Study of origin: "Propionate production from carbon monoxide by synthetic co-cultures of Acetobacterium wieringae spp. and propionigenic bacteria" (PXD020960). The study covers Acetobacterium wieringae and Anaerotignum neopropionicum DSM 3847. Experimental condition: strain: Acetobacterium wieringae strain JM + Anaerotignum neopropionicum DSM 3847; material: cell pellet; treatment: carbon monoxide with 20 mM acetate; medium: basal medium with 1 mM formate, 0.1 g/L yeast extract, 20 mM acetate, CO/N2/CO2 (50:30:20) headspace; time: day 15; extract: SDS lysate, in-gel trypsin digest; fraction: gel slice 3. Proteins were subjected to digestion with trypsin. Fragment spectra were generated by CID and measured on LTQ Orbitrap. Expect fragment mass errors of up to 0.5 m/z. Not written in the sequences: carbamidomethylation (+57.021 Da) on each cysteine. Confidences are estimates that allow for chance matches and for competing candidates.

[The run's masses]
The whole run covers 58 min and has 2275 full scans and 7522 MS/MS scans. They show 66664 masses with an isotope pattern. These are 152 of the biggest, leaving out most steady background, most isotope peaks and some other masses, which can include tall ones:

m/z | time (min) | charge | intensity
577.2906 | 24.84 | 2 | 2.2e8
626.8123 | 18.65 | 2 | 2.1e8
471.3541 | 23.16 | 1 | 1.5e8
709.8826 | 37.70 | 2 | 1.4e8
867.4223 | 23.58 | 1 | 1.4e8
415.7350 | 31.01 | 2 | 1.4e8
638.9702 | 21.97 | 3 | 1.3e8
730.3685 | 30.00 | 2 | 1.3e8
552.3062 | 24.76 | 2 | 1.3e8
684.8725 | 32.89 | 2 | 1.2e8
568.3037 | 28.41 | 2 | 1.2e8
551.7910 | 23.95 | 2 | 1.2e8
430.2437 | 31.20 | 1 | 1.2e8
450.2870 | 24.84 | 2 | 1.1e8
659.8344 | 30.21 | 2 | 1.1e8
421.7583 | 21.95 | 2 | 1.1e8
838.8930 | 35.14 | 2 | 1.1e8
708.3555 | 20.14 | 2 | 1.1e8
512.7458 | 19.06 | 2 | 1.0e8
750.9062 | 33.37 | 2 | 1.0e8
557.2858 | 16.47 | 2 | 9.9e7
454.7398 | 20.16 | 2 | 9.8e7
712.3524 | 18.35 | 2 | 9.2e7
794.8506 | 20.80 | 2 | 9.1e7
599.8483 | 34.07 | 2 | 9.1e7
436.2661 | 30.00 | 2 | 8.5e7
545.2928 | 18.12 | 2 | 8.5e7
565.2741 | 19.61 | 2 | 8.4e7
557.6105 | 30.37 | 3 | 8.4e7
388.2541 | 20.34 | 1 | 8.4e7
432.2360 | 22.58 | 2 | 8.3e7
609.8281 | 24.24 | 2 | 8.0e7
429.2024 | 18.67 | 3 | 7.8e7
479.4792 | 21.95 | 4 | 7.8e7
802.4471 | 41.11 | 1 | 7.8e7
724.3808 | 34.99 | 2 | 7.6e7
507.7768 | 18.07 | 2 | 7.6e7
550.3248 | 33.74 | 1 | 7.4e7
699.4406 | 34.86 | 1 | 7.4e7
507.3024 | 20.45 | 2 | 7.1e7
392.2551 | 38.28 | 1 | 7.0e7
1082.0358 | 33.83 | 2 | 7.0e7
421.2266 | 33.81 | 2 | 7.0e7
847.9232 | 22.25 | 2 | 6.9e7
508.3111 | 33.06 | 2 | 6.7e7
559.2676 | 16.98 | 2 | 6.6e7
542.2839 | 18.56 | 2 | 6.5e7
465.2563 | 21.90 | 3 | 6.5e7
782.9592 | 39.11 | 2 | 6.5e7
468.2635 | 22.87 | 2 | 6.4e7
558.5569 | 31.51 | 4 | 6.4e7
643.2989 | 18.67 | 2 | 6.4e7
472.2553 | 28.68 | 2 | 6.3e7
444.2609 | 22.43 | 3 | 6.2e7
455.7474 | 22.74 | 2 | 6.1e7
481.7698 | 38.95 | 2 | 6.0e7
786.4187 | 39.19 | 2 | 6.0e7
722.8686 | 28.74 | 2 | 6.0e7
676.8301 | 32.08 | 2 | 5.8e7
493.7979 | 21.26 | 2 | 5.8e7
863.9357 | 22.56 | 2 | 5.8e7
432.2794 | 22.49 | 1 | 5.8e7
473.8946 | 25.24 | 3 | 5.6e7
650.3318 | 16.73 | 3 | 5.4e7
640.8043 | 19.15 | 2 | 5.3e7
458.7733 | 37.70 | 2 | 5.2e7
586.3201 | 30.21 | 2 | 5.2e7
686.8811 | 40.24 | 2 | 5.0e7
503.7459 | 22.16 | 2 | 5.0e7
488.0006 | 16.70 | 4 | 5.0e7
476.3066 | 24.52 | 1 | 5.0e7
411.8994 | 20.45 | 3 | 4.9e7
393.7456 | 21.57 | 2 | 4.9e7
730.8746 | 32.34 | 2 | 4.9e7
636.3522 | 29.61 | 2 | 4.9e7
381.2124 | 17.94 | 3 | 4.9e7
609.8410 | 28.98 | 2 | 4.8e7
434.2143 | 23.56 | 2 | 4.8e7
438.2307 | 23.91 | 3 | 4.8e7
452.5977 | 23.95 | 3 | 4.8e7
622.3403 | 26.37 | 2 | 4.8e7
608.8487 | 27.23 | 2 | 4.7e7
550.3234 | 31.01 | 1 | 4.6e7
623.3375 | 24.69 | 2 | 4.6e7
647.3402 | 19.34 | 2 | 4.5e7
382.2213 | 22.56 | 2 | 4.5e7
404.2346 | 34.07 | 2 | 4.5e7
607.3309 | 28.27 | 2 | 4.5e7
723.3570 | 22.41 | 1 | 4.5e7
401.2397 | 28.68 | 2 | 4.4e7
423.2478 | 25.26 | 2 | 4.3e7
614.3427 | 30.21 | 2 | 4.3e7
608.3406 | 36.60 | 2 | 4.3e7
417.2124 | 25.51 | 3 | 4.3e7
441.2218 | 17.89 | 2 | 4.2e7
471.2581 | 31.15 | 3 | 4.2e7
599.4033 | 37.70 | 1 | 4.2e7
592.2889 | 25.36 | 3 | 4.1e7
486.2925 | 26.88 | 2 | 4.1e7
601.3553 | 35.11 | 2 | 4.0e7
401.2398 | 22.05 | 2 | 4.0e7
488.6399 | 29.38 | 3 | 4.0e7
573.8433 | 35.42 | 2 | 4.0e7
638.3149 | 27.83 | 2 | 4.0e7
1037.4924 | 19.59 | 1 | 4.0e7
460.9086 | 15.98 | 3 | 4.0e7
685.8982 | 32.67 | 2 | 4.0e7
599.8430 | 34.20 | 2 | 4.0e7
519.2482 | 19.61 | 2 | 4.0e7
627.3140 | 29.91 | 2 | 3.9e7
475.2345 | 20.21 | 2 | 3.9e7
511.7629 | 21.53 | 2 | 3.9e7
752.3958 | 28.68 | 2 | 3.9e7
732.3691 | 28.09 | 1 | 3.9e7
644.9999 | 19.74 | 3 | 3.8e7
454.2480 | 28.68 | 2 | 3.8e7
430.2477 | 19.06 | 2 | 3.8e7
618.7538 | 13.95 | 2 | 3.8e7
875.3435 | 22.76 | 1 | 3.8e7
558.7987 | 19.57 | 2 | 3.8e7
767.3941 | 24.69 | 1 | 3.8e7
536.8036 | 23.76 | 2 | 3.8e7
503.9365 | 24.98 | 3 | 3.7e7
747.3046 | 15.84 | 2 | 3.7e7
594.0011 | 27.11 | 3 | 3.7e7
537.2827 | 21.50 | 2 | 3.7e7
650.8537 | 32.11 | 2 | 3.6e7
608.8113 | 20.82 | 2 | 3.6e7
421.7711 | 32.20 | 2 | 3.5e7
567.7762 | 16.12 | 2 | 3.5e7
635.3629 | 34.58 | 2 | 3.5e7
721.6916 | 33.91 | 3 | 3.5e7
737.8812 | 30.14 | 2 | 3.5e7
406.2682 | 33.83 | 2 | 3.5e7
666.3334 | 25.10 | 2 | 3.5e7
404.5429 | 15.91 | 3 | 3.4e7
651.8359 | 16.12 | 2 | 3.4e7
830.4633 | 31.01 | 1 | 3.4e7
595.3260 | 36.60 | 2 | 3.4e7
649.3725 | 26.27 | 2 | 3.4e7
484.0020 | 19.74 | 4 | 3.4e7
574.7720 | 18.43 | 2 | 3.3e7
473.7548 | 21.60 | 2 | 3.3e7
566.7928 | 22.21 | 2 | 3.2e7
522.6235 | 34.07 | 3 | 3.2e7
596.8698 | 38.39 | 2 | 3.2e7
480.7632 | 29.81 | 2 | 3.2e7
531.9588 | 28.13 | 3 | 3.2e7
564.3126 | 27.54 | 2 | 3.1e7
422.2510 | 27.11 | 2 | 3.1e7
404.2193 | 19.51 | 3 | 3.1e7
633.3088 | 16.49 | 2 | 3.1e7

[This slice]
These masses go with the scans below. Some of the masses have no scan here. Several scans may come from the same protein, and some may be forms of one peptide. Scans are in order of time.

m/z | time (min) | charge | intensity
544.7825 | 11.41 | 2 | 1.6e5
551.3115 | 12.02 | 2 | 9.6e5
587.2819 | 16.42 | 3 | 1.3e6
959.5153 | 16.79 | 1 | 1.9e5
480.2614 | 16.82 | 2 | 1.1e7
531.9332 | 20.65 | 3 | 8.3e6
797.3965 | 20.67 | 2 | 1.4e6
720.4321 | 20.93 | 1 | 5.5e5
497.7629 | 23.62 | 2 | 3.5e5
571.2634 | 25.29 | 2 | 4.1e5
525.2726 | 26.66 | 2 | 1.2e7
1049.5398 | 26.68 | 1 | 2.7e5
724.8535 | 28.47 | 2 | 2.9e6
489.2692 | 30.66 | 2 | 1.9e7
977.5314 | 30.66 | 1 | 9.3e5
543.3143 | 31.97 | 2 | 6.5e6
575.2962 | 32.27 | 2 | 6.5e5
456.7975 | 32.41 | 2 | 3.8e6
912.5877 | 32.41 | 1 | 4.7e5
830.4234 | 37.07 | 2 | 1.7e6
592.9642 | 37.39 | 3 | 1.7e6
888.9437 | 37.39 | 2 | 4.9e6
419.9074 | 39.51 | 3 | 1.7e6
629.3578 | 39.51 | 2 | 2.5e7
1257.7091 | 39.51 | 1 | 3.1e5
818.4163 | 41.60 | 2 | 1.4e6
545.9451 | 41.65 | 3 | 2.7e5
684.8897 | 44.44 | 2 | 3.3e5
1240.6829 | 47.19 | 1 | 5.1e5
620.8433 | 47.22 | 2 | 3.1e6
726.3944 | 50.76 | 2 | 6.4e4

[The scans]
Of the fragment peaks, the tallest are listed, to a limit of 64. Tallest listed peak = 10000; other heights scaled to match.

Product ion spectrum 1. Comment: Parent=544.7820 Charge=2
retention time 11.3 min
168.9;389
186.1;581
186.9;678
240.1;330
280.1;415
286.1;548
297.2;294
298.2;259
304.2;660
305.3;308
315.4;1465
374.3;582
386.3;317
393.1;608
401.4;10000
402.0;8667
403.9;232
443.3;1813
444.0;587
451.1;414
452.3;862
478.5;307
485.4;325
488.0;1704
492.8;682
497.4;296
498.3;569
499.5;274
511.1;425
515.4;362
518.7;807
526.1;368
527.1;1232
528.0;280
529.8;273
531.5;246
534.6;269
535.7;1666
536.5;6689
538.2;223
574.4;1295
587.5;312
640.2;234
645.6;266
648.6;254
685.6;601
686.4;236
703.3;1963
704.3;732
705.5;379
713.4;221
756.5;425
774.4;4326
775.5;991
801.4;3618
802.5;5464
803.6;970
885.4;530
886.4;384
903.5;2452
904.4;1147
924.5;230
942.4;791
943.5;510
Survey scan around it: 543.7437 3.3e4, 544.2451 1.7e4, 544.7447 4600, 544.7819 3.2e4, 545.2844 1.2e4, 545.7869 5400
Marked peaks: 374.3 -> y3 | 574.4 -> y5 | 703.3 -> y6 | 774.4 -> y7 | 903.5 -> y8 | 452.3 -> y8++ | 488.0 -> y9++ | 186.1 -> b2 | 315.4 -> b3 | 386.3 -> b4 | 942.4 -> b9 | 485.4 -> y4-H2O | 756.5 -> y7-H2O | 885.4 -> y8-H2O | 443.3 -> y8-H2O++ | 297.2 -> b3-H2O | 498.3 -> b5-NH3 | 924.5 -> b9-H2O | 535.7 -> parent-H2O++ | 704.3 -> y6 M+1 | 775.5 -> y7 M+1 | 904.4 -> y8 M+1 | 943.5 -> b9 M+1
Top candidate: NAEAEAEKVK
Match confidence: 99%
Also possible: n/a
Source protein: V-type proton ATPase subunit E (atpE, A0A136WD25, Anaerotignum neopropionicum)

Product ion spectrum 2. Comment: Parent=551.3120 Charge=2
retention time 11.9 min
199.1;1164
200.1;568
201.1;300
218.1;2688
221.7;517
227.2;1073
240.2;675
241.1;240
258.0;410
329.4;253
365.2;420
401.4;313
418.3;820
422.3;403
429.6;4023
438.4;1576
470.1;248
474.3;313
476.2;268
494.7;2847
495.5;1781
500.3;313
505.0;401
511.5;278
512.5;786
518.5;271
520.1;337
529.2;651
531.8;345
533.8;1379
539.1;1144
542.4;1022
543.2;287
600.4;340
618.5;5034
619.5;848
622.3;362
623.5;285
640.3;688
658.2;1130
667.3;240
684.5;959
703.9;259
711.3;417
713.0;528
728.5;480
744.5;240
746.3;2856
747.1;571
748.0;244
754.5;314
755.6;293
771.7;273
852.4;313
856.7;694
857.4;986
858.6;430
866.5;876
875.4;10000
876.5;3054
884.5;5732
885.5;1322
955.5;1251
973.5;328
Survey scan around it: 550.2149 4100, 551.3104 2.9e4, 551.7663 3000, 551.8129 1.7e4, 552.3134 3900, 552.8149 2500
Marked peaks: 218.1 -> y2 | 418.3 -> y4 | 618.5 -> y6 | 746.3 -> y7 | 875.4 -> y8 | 438.4 -> y8++ | 494.7 -> y9++ | 227.2 -> b2 | 684.5 -> b6 | 884.5 -> b8 | 955.5 -> b9 | 529.2 -> y5-H2O | 600.4 -> y6-H2O | 857.4 -> y8-H2O | 667.3 -> b6-NH3 | 866.5 -> b8-H2O | 199.1 -> a2 | 542.4 -> parent-H2O++ | 619.5 -> y6 M+1 | 747.1 -> y7 M+1 | 876.5 -> y8 M+1 | 885.5 -> b8 M+1
Top candidate: IIEKAEAEAK
Match confidence: 99%
Also possible: n/a
Source protein: V-type proton ATPase subunit E (atpE, A0A136WD25, Anaerotignum neopropionicum)

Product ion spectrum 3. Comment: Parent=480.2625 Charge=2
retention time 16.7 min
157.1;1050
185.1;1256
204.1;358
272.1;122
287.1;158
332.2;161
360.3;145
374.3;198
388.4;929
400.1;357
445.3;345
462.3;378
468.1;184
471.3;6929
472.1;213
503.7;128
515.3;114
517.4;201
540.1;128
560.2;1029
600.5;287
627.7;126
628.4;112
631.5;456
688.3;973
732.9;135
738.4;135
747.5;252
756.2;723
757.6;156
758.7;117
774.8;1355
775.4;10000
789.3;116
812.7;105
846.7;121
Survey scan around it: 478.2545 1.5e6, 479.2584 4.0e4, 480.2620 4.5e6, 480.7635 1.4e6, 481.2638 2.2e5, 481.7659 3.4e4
Marked peaks: 204.1 -> y2 | 445.3 -> y4 | 560.2 -> y5 | 631.5 -> y6 | 688.3 -> y7 | 775.4 -> y8 | 388.4 -> y8++ | 185.1 -> b2 | 400.1 -> b5 | 756.2 -> b8 | 157.1 -> a2 | 471.3 -> parent-H2O++
Top candidate: AISGADLQGK
Match confidence: 99%
Also possible: n/a
Source protein: V-type proton ATPase subunit E (atpE, A0A136WD25, Anaerotignum neopropionicum)

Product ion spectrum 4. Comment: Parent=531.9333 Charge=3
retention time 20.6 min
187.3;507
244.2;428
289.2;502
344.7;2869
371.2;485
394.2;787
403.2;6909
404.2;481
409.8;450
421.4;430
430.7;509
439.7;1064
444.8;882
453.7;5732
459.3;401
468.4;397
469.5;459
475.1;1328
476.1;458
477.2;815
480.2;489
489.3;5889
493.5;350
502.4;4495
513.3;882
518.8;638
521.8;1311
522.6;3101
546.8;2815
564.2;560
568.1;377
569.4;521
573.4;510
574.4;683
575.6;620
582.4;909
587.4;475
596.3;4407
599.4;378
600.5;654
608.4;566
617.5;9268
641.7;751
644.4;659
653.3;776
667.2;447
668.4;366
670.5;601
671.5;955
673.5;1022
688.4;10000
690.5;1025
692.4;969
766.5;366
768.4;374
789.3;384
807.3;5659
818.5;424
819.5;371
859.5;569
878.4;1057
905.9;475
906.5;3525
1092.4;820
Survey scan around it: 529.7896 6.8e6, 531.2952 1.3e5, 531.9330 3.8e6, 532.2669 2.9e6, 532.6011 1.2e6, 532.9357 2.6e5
Marked peaks: 289.2 -> y2 | 403.2 -> y3 | 502.4 -> y4 | 617.5 -> y5 | 688.4 -> y6 | 344.7 -> y6++ | 394.2 -> y7++ | 690.5 -> y12++ | 807.3 -> b7 | 906.5 -> b8 | 453.7 -> b8++ | 489.3 -> b9++ | 1092.4 -> b10 | 546.8 -> b10++ | 596.3 -> b11++ | 653.3 -> b12++ | 599.4 -> y5-H2O | 671.5 -> y6-NH3 | 444.8 -> b8-H2O++ | 187.3 -> a2
Top candidate: TIKDADYVADVNNR
Match confidence: 99%
Also possible: n/a
Source protein: Cyclodeaminase/cyclohydrolase family protein (fchA, A0A1F2PCK9, Acetobacterium wieringae)

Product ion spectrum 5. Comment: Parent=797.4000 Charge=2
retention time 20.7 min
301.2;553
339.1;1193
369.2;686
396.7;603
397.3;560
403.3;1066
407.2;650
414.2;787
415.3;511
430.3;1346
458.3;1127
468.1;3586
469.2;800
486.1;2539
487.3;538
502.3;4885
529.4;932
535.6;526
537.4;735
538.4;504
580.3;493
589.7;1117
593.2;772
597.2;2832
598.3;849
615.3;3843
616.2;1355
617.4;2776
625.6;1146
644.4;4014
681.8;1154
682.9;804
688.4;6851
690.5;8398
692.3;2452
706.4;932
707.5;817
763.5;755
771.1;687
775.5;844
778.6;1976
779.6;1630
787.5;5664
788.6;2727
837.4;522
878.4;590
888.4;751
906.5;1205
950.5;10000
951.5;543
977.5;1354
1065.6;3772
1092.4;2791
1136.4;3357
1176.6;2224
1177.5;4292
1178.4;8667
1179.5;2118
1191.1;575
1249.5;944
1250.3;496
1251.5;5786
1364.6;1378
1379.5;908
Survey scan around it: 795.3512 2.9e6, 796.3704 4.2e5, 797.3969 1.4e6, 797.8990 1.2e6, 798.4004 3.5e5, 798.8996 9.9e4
Same neutral mass as scan 4, in a different charge state and at about the same time. Recurring here: scan 4's b8, b10, y3, y4, y5, y6 and y12++.
Marked peaks: 403.3 -> y3 | 502.3 -> y4 | 617.4 -> y5 | 688.4 -> y6 | 787.5 -> y7 | 950.5 -> y8 | 1065.6 -> y9 | 1136.4 -> y10 | 1251.5 -> y11 | 690.5 -> y12++ | 458.3 -> b4 | 529.4 -> b5 | 644.4 -> b6 | 906.5 -> b8 | 977.5 -> b9 | 1092.4 -> b10 | 888.4 -> b8-H2O | 430.3 -> a4 | 878.4 -> a8 | 951.5 -> y8 M+1
Top candidate: TIKDADYVADVNNR
Match confidence: 99%
Also possible: n/a
Source protein: Cyclodeaminase/cyclohydrolase family protein (fchA, A0A1F2PCK9, Acetobacterium wieringae)

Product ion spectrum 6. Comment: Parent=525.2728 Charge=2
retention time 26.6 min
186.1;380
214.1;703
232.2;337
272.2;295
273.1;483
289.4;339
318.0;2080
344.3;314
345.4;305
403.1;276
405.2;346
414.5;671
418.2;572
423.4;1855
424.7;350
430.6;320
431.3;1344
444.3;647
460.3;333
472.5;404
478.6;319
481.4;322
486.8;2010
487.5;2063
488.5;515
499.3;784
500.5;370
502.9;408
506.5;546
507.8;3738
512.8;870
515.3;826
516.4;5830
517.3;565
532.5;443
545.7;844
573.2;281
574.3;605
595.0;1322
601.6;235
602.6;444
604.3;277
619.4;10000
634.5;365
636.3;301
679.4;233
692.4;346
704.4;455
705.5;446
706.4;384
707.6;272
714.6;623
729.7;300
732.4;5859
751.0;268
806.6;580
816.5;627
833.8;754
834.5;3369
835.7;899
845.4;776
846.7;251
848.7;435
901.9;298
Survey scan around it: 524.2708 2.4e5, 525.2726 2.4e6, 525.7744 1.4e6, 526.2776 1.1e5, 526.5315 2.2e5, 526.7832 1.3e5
Marked peaks: 289.4 -> y2 | 418.2 -> y3 | 619.4 -> y5 | 732.4 -> y6 | 845.4 -> y7 | 423.4 -> y7++ | 318.0 -> b3 | 431.3 -> b4 | 272.2 -> y2-NH3 | 515.3 -> y4-NH3 | 516.4 -> parent-H2O++
Top candidate: GFILSNENR
Match confidence: 99%
Also possible: n/a
Source protein: V-type proton ATPase subunit E (atpE, A0A136WD25, Anaerotignum neopropionicum)

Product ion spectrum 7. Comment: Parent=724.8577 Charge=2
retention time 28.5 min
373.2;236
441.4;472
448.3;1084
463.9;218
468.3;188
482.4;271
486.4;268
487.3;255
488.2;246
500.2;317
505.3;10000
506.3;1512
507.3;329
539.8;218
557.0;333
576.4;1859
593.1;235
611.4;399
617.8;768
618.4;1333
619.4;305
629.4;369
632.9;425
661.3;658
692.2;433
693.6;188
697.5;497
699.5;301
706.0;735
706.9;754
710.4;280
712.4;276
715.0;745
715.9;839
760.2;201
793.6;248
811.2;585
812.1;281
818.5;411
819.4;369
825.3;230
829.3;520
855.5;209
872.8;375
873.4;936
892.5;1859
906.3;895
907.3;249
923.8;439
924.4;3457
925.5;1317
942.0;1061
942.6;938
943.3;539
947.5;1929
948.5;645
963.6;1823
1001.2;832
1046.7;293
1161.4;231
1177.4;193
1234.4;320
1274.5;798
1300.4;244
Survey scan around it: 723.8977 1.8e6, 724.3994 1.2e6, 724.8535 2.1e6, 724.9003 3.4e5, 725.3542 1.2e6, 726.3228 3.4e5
Marked peaks: 448.3 -> y3 | 576.4 -> y4 | 892.5 -> y7 | 963.6 -> y8 | 482.4 -> y8++ | 632.9 -> y11++ | 486.4 -> b5 | 873.4 -> b9 | 468.3 -> b5-H2O | 855.5 -> b9-H2O | 715.9 -> parent-H2O++
Top candidate: AISDVACGVQCLR
Match confidence: 99%
Also possible: n/a
Source protein: Cyclodeaminase/cyclohydrolase family protein (fchA, A0A1F2PCK9, Acetobacterium wieringae)

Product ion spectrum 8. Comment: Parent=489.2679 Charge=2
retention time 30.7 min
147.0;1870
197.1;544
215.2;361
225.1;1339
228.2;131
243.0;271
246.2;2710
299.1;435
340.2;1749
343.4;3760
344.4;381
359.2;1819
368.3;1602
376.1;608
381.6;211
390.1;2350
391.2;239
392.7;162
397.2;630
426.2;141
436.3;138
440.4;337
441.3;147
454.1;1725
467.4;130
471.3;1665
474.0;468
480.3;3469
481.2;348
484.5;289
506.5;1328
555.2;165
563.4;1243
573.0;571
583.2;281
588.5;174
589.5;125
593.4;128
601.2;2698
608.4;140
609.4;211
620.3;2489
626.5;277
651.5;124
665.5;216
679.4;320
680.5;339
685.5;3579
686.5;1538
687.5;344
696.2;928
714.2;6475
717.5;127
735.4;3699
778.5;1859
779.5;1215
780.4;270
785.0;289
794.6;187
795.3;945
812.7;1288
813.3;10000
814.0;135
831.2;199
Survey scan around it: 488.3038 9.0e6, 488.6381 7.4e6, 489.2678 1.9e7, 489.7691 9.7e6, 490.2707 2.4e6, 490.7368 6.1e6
Marked peaks: 147.0 -> y1 | 246.2 -> y2 | 359.2 -> y3 | 506.5 -> y4 | 563.4 -> y5 | 620.3 -> y6 | 735.4 -> y7 | 368.3 -> y7++ | 243.0 -> b2 | 225.1 -> b2-H2O | 340.2 -> b3-H2O | 397.2 -> b4-H2O | 601.2 -> b6-H2O | 215.2 -> a2 | 480.3 -> parent-H2O++
Top candidate: ELDGGFIVK
Match confidence: 98%
Also possible: n/a
Source protein: V-type proton ATPase subunit E (atpE, A0A136WD25, Anaerotignum neopropionicum)

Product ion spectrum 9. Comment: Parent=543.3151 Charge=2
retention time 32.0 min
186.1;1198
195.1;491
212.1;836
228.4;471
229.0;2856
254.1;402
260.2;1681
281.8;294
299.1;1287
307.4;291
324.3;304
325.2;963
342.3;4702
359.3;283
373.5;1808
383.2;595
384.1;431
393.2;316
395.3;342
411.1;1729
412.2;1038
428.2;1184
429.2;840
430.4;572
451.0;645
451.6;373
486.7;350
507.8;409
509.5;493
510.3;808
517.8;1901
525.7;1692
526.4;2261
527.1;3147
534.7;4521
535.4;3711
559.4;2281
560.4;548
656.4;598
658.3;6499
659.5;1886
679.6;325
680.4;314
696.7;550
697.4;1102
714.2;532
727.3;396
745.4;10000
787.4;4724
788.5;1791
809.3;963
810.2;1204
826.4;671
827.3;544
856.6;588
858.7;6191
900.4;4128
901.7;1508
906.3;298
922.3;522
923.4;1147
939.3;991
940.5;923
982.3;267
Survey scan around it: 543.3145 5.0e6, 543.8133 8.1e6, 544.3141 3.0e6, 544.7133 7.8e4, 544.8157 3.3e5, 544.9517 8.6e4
Marked peaks: 260.2 -> y2 | 359.3 -> y3 | 559.4 -> y5 | 658.3 -> y6 | 787.4 -> y7 | 900.4 -> y8 | 507.8 -> y9++ | 186.1 -> b2 | 299.1 -> b3 | 428.2 -> b4 | 527.1 -> b5 | 727.3 -> b7 | 826.4 -> b8 | 411.1 -> b4-NH3 | 510.3 -> b5-NH3 | 809.3 -> b8-NH3 | 534.7 -> parent-H2O++ | 560.4 -> y5 M+1 | 788.5 -> y7 M+1
Top candidate: ANLEVEAVLK
Match confidence: 99%
Also possible: n/a
Source protein: V-type proton ATPase subunit E (atpE, A0A136WD25, Anaerotignum neopropionicum)

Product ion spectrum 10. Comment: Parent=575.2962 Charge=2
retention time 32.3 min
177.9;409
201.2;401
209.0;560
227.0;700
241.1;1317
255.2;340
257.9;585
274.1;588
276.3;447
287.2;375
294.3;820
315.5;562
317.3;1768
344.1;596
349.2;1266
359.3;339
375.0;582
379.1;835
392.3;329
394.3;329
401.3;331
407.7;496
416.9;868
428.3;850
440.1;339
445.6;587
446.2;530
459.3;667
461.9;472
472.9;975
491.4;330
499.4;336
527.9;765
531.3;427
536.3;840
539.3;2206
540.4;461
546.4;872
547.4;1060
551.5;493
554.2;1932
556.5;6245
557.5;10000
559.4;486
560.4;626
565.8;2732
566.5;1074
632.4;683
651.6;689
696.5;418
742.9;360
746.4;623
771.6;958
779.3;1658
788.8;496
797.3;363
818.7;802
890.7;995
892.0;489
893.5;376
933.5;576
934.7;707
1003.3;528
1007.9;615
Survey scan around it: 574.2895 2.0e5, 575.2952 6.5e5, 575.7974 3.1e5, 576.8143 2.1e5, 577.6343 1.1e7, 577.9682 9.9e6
Marked peaks: 536.3 -> y4 | 651.6 -> y5 | 779.3 -> y6 | 499.4 -> b5 | 890.7 -> b8 | 317.3 -> y5-H2O++
Top candidate: AADIQDEFLK
Match confidence: 99%
Also possible: n/a
Source protein: Chemotaxis protein PomA (pomA, A0A1F2PF51, Acetobacterium wieringae)

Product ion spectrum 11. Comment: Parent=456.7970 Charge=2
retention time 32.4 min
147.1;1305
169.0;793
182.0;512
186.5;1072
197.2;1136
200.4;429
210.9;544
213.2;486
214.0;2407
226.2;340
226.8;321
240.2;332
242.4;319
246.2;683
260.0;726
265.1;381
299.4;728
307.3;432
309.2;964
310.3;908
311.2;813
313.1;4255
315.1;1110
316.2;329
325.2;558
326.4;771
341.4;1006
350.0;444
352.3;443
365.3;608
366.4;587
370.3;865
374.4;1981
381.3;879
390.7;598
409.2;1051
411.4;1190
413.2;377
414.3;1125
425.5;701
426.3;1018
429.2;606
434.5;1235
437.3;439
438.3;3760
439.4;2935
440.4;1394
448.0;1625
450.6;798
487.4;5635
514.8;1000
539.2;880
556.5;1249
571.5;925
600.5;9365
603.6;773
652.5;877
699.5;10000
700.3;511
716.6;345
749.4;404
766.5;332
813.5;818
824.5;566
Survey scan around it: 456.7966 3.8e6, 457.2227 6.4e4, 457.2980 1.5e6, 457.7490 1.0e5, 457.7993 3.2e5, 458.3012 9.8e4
Marked peaks: 147.1 -> y1 | 374.4 -> y3 | 487.4 -> y4 | 600.5 -> y5 | 699.5 -> y6 | 813.5 -> y7 | 214.0 -> b2 | 313.1 -> b3 | 426.3 -> b4 | 766.5 -> b7 | 197.2 -> b2-NH3 | 409.2 -> b4-NH3 | 749.4 -> b7-NH3 | 448.0 -> parent-H2O++
Top candidate: VNVLINIK
Match confidence: 99%
Also possible: n/a
Source protein: Cyclodeaminase/cyclohydrolase family protein (fchA, A0A1F2PCK9, Acetobacterium wieringae)

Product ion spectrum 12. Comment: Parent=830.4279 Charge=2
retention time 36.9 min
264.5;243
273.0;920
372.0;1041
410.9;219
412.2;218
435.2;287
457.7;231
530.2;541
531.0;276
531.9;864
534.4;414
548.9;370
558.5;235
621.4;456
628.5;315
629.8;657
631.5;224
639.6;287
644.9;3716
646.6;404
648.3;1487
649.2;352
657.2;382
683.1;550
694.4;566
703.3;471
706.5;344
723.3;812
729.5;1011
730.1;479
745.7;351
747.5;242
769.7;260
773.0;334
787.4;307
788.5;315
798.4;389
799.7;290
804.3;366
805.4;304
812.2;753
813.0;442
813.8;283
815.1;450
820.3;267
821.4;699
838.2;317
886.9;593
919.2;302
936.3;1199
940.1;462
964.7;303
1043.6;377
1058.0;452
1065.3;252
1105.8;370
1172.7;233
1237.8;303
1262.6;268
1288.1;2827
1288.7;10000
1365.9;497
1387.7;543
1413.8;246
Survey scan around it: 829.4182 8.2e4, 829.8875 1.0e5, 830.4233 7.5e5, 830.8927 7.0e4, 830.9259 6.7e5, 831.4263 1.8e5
Marked peaks: 703.3 -> y6 | 1288.7 -> y11 | 644.9 -> y11++ | 1387.7 -> y12 | 694.4 -> y12++ | 273.0 -> b3 | 372.0 -> b4 | 729.5 -> b7 | 1172.7 -> b11 | 798.4 -> y7-H2O | 821.4 -> parent-H2O++
Top candidate: NSAVPM(+15.99)LDITNLEAR
Match confidence: 70%
Also possible: n/a
Source protein: 2,3,4,5-tetrahydropyridine-2,6-dicarboxylate N-acetyltransferase (dapH_2, A0A136WIE2, Anaerotignum neopropionicum), if the peptide is right

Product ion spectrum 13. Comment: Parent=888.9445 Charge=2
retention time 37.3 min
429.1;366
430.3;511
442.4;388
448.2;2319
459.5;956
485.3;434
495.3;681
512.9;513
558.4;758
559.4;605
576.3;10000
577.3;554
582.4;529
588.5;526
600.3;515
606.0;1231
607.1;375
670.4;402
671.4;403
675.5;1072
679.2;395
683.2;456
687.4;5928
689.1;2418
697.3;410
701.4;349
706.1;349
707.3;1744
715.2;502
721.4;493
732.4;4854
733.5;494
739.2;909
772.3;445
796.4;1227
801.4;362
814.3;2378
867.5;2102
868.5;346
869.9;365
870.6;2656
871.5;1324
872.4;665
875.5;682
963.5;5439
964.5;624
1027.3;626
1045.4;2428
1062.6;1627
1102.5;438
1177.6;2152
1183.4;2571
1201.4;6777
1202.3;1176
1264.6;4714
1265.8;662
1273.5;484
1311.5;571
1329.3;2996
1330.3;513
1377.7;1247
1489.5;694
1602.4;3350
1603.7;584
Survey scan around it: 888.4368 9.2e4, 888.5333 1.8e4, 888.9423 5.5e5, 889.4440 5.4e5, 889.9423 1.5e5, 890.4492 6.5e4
Compared with scan 7, this peptide measures about 328.17 Da heavier. The peaks in common include scan 7's y3, y4 and y8. Moved by the same mass: scan 7's b5 to 814.3 (b9 here), b9 to 1201.4 (b13 here).
Marked peaks: 448.2 -> y3 | 576.3 -> y4 | 675.5 -> y5 | 732.4 -> y6 | 963.5 -> y8 | 1062.6 -> y9 | 1177.6 -> y10 | 1264.6 -> y11 | 1377.7 -> y12 | 600.3 -> b7 | 814.3 -> b9 | 1045.4 -> b11 | 1102.5 -> b12 | 1201.4 -> b13 | 1489.5 -> b15 | 430.3 -> y3-H2O | 558.4 -> y4-H2O | 875.5 -> y7-NH3 | 495.3 -> b6-H2O | 582.4 -> b7-H2O | 697.3 -> b8-H2O | 796.4 -> b9-H2O | 867.5 -> b10-H2O | 1183.4 -> b13-H2O | 1311.5 -> b14-H2O | 485.3 -> a6 | 577.3 -> y4 M+1 | 733.5 -> y6 M+1 | 868.5 -> b10-H2O M+1 | 964.5 -> y8 M+1 | 1202.3 -> b13 M+1
Top candidate: GSALAISDVACGVQCLR
Match confidence: 99%
Also possible: n/a
Source protein: Cyclodeaminase/cyclohydrolase family protein (fchA, A0A1F2PCK9, Acetobacterium wieringae)

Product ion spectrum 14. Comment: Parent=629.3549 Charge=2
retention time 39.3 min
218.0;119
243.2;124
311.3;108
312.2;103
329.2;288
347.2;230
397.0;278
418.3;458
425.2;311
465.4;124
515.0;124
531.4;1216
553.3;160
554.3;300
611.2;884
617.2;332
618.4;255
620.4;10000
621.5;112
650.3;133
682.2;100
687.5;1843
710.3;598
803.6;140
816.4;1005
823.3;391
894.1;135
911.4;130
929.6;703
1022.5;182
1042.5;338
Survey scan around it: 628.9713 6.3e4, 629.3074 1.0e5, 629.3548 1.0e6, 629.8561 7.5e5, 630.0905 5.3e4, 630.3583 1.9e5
Marked peaks: 347.2 -> y3 | 418.3 -> y4 | 531.4 -> y5 | 687.5 -> y7 | 816.4 -> y8 | 929.6 -> y9 | 425.2 -> b4-NH3 | 553.3 -> b5-H2O | 554.3 -> b5-NH3 | 710.3 -> b7-NH3 | 620.4 -> parent-H2O++
Top candidate: QSIIEGVIAEAK
Match confidence: 99%
Also possible: n/a
Source protein: V-type proton ATPase subunit E (atpE, A0A136WD25, Anaerotignum neopropionicum)

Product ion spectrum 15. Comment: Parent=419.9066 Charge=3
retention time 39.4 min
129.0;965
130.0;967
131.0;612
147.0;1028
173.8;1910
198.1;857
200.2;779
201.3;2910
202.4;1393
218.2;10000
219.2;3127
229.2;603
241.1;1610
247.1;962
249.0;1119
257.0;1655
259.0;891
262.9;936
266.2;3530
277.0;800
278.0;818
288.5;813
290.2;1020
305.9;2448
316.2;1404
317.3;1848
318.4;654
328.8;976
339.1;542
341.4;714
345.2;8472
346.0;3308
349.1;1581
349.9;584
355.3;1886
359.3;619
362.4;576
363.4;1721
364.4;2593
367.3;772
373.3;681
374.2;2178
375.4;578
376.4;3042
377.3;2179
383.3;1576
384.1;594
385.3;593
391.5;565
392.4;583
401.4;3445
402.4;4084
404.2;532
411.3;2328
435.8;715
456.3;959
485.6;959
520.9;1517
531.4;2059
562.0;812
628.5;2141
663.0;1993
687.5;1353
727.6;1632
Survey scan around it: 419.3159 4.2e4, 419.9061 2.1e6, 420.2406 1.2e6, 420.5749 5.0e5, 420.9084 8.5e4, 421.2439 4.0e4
Marked peaks: 147.0 -> y1 | 218.2 -> y2 | 531.4 -> y5 | 266.2 -> y5++ | 316.2 -> y6++ | 687.5 -> y7 | 628.5 -> b6 | 727.6 -> b7 | 364.4 -> b7++ | 520.9 -> b10++ | 200.2 -> y2-H2O | 201.3 -> y2-NH3 | 198.1 -> b2-H2O | 456.3 -> b9++ or y9-H2O++
Top candidate: QSIIEGVIAEAK
Match confidence: 98%
Also possible: n/a
Source protein: V-type proton ATPase subunit E (atpE, A0A136WD25, Anaerotignum neopropionicum)

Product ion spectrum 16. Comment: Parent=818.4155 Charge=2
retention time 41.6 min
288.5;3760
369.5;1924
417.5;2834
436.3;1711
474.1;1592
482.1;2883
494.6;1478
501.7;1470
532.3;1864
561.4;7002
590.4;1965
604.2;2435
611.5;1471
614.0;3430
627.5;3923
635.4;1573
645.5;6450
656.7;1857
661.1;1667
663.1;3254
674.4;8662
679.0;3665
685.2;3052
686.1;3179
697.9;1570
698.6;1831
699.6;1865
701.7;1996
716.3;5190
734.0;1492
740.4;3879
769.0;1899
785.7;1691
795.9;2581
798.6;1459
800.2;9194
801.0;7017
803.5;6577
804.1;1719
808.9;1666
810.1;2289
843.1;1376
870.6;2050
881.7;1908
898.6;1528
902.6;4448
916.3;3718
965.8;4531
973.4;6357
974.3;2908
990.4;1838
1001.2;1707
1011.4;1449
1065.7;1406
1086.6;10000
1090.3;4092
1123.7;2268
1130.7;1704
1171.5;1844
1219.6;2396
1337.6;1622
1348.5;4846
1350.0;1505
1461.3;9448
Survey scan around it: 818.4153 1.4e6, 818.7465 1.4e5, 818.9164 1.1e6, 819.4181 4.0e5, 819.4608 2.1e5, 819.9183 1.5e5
Marked peaks: 288.5 -> y2 | 417.5 -> y3 | 674.4 -> y5 | 803.5 -> y6 | 902.6 -> y7 | 973.4 -> y8 | 1086.6 -> y9 | 663.1 -> b6 | 1219.6 -> b11 | 1348.5 -> b12 | 532.3 -> b5-H2O | 645.5 -> b6-H2O | 716.3 -> b7-H2O | 635.4 -> a6 | 974.3 -> y8 M+1
Top candidate: SFDSIIAVEQEEIR
Match confidence: 99%
Also possible: n/a
Source protein: V-type proton ATPase subunit E (atpE, A0A136WD25, Anaerotignum neopropionicum)

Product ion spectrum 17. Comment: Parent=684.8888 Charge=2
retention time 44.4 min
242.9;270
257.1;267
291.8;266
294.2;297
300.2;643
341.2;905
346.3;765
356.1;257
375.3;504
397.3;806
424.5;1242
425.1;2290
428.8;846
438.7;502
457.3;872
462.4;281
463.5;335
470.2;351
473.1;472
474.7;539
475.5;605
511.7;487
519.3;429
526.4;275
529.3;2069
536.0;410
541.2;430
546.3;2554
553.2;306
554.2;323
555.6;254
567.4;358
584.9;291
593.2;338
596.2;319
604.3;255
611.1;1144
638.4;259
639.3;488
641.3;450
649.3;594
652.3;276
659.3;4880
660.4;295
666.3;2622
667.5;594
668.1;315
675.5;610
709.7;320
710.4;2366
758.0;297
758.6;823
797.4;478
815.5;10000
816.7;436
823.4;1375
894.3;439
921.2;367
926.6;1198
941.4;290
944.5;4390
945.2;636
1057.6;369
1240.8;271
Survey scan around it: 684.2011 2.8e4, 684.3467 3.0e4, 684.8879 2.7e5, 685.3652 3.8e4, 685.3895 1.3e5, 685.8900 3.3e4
Marked peaks: 346.3 -> y3 | 546.3 -> y5 | 659.3 -> y6 | 758.6 -> y7 | 815.5 -> y8 | 944.5 -> y9 | 1057.6 -> y10 | 425.1 -> b4 | 554.2 -> b5 | 611.1 -> b6 | 710.4 -> b7 | 823.4 -> b8 | 894.3 -> b9 | 257.1 -> y2-H2O | 457.3 -> y4-H2O | 641.3 -> y6-H2O | 797.4 -> y8-H2O | 926.6 -> y9-H2O | 294.2 -> b3-H2O | 593.2 -> b6-H2O | 397.3 -> a4 | 529.3 -> y10++ or y5-NH3 | 660.4 -> y6 M+1 | 816.7 -> y8 M+1
Top candidate: (-17.03)-QSIIEGVIAEAKK
Match confidence: 99%
Also possible: n/a
Source protein: V-type proton ATPase subunit E (atpE, A0A136WD25, Anaerotignum neopropionicum)

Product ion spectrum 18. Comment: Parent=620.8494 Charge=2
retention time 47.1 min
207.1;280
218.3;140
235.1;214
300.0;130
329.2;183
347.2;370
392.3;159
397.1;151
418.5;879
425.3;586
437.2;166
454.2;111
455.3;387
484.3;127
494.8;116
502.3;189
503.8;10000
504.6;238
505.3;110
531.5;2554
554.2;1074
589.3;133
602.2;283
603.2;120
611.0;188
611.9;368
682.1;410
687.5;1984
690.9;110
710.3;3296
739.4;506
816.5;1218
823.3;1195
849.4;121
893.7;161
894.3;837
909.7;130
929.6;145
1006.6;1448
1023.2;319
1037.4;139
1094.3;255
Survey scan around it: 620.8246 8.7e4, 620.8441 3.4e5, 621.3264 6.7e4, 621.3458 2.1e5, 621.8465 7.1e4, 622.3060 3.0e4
Compared with scan 14, the neutral mass is about 17.01 Da lighter. Recurring here: scan 14's y3, y4, y5, y7 and y8.
Marked peaks: 347.2 -> y3 | 418.5 -> y4 | 531.5 -> y5 | 687.5 -> y7 | 816.5 -> y8 | 425.3 -> b4 | 554.2 -> b5 | 710.3 -> b7 | 823.3 -> b8 | 894.3 -> b9 | 1094.3 -> b11 | 1006.6 -> b10-NH3 | 611.9 -> parent-H2O++
Top candidate: (-17.03)-QSIIEGVIAEAK
Match confidence: 90%
Also possible: n/a
Source protein: V-type proton ATPase subunit E (atpE, A0A136WD25, Anaerotignum neopropionicum)

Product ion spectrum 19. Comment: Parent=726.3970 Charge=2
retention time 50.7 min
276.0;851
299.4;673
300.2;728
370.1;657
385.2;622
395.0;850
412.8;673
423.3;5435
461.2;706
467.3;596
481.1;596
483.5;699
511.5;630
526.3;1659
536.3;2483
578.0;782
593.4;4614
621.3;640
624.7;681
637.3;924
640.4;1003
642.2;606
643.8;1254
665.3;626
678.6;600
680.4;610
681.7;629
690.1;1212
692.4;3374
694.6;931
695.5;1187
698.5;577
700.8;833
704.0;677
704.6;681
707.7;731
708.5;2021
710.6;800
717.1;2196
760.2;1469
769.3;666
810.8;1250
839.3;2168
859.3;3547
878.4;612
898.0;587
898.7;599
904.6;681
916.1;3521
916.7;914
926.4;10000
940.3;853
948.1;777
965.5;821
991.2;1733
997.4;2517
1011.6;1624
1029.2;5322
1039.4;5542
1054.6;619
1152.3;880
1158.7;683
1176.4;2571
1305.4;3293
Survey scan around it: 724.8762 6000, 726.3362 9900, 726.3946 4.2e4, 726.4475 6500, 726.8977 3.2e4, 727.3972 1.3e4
Marked peaks: 276.0 -> y2 | 423.3 -> y3 | 536.3 -> y4 | 593.4 -> y5 | 692.4 -> y6 | 839.3 -> y7 | 926.4 -> y8 | 1039.4 -> y9 | 1152.3 -> y10 | 300.2 -> b3 | 526.3 -> b5 | 760.2 -> b7 | 859.3 -> b8 | 916.1 -> b9 | 1029.2 -> b10 | 1176.4 -> b11 | 1305.4 -> b12 | 395.0 -> b4-H2O | 385.2 -> a4 | 717.1 -> parent-H2O++
Top candidate: ALDLLSM(+15.99)VGLFEK
Match confidence: 99%
Also possible: n/a
Source protein: Glutamine transport ATP-binding protein GlnQ (glnQ_1, A0A1F2PJU3, Acetobacterium wieringae)

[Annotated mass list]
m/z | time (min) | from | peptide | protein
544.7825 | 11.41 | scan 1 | NAEAEAEKVK | atpE
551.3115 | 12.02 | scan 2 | IIEKAEAEAK | atpE
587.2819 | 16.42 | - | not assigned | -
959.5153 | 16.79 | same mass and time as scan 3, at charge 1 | AISGADLQGK | atpE
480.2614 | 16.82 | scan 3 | AISGADLQGK | atpE
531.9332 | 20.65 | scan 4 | TIKDADYVADVNNR | fchA
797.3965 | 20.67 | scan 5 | TIKDADYVADVNNR | fchA
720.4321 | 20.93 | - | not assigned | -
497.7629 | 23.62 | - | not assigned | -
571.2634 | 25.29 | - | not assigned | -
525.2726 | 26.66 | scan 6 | GFILSNENR | atpE
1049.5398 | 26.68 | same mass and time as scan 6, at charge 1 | GFILSNENR | atpE
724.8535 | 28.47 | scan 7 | AISDVACGVQCLR | fchA
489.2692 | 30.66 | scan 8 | ELDGGFIVK | atpE
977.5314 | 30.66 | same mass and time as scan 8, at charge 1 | ELDGGFIVK | atpE
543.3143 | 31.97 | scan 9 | ANLEVEAVLK | atpE
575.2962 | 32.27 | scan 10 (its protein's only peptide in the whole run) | AADIQDEFLK | pomA (rests on one peptide)
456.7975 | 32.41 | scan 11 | VNVLINIK | fchA
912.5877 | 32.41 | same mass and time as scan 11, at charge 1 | VNVLINIK | fchA
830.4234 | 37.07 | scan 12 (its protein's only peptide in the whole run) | NSAVPM(+15.99)LDITNLEAR (uncertain) | 2,3,4,5-tetrahydropyridine-2,6-dicarboxylate N-acetyltransferase (A0A136WIE2), if the peptide is right (rests on one peptide)
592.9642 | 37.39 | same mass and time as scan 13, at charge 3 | GSALAISDVACGVQCLR | fchA
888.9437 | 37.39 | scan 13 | GSALAISDVACGVQCLR | fchA
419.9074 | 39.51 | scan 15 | QSIIEGVIAEAK | atpE
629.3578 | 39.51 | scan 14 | QSIIEGVIAEAK | atpE
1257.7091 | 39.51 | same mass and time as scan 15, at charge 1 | QSIIEGVIAEAK | atpE
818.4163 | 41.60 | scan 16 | SFDSIIAVEQEEIR | atpE
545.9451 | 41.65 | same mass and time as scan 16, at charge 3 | SFDSIIAVEQEEIR | atpE
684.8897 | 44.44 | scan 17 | (-17.03)-QSIIEGVIAEAKK | atpE
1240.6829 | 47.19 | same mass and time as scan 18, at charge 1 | (-17.03)-QSIIEGVIAEAK | atpE
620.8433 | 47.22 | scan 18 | (-17.03)-QSIIEGVIAEAK | atpE
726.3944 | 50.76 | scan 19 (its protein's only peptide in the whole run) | ALDLLSM(+15.99)VGLFEK | Glutamine transport ATP-binding protein GlnQ (A0A1F2PJU3) (rests on one peptide)

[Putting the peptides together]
- Scans 1, 2, 3, 6, 8, 9, 14, 15, 16, 17 and 18: 9 peptides of V-type proton ATPase subunit E (atpE, A0A136WD25, Anaerotignum neopropionicum). These scans cover residues 11-20, 26-35, 51-60, 63-72, 80-92, 139-156 and 165-178 of its 186 residues.
- Scans 4, 5, 7, 11 and 13: 4 peptides of Cyclodeaminase/cyclohydrolase family protein (fchA, A0A1F2PCK9, Acetobacterium wieringae). These scans cover residues 150-166 and 174-195 of its 219 residues.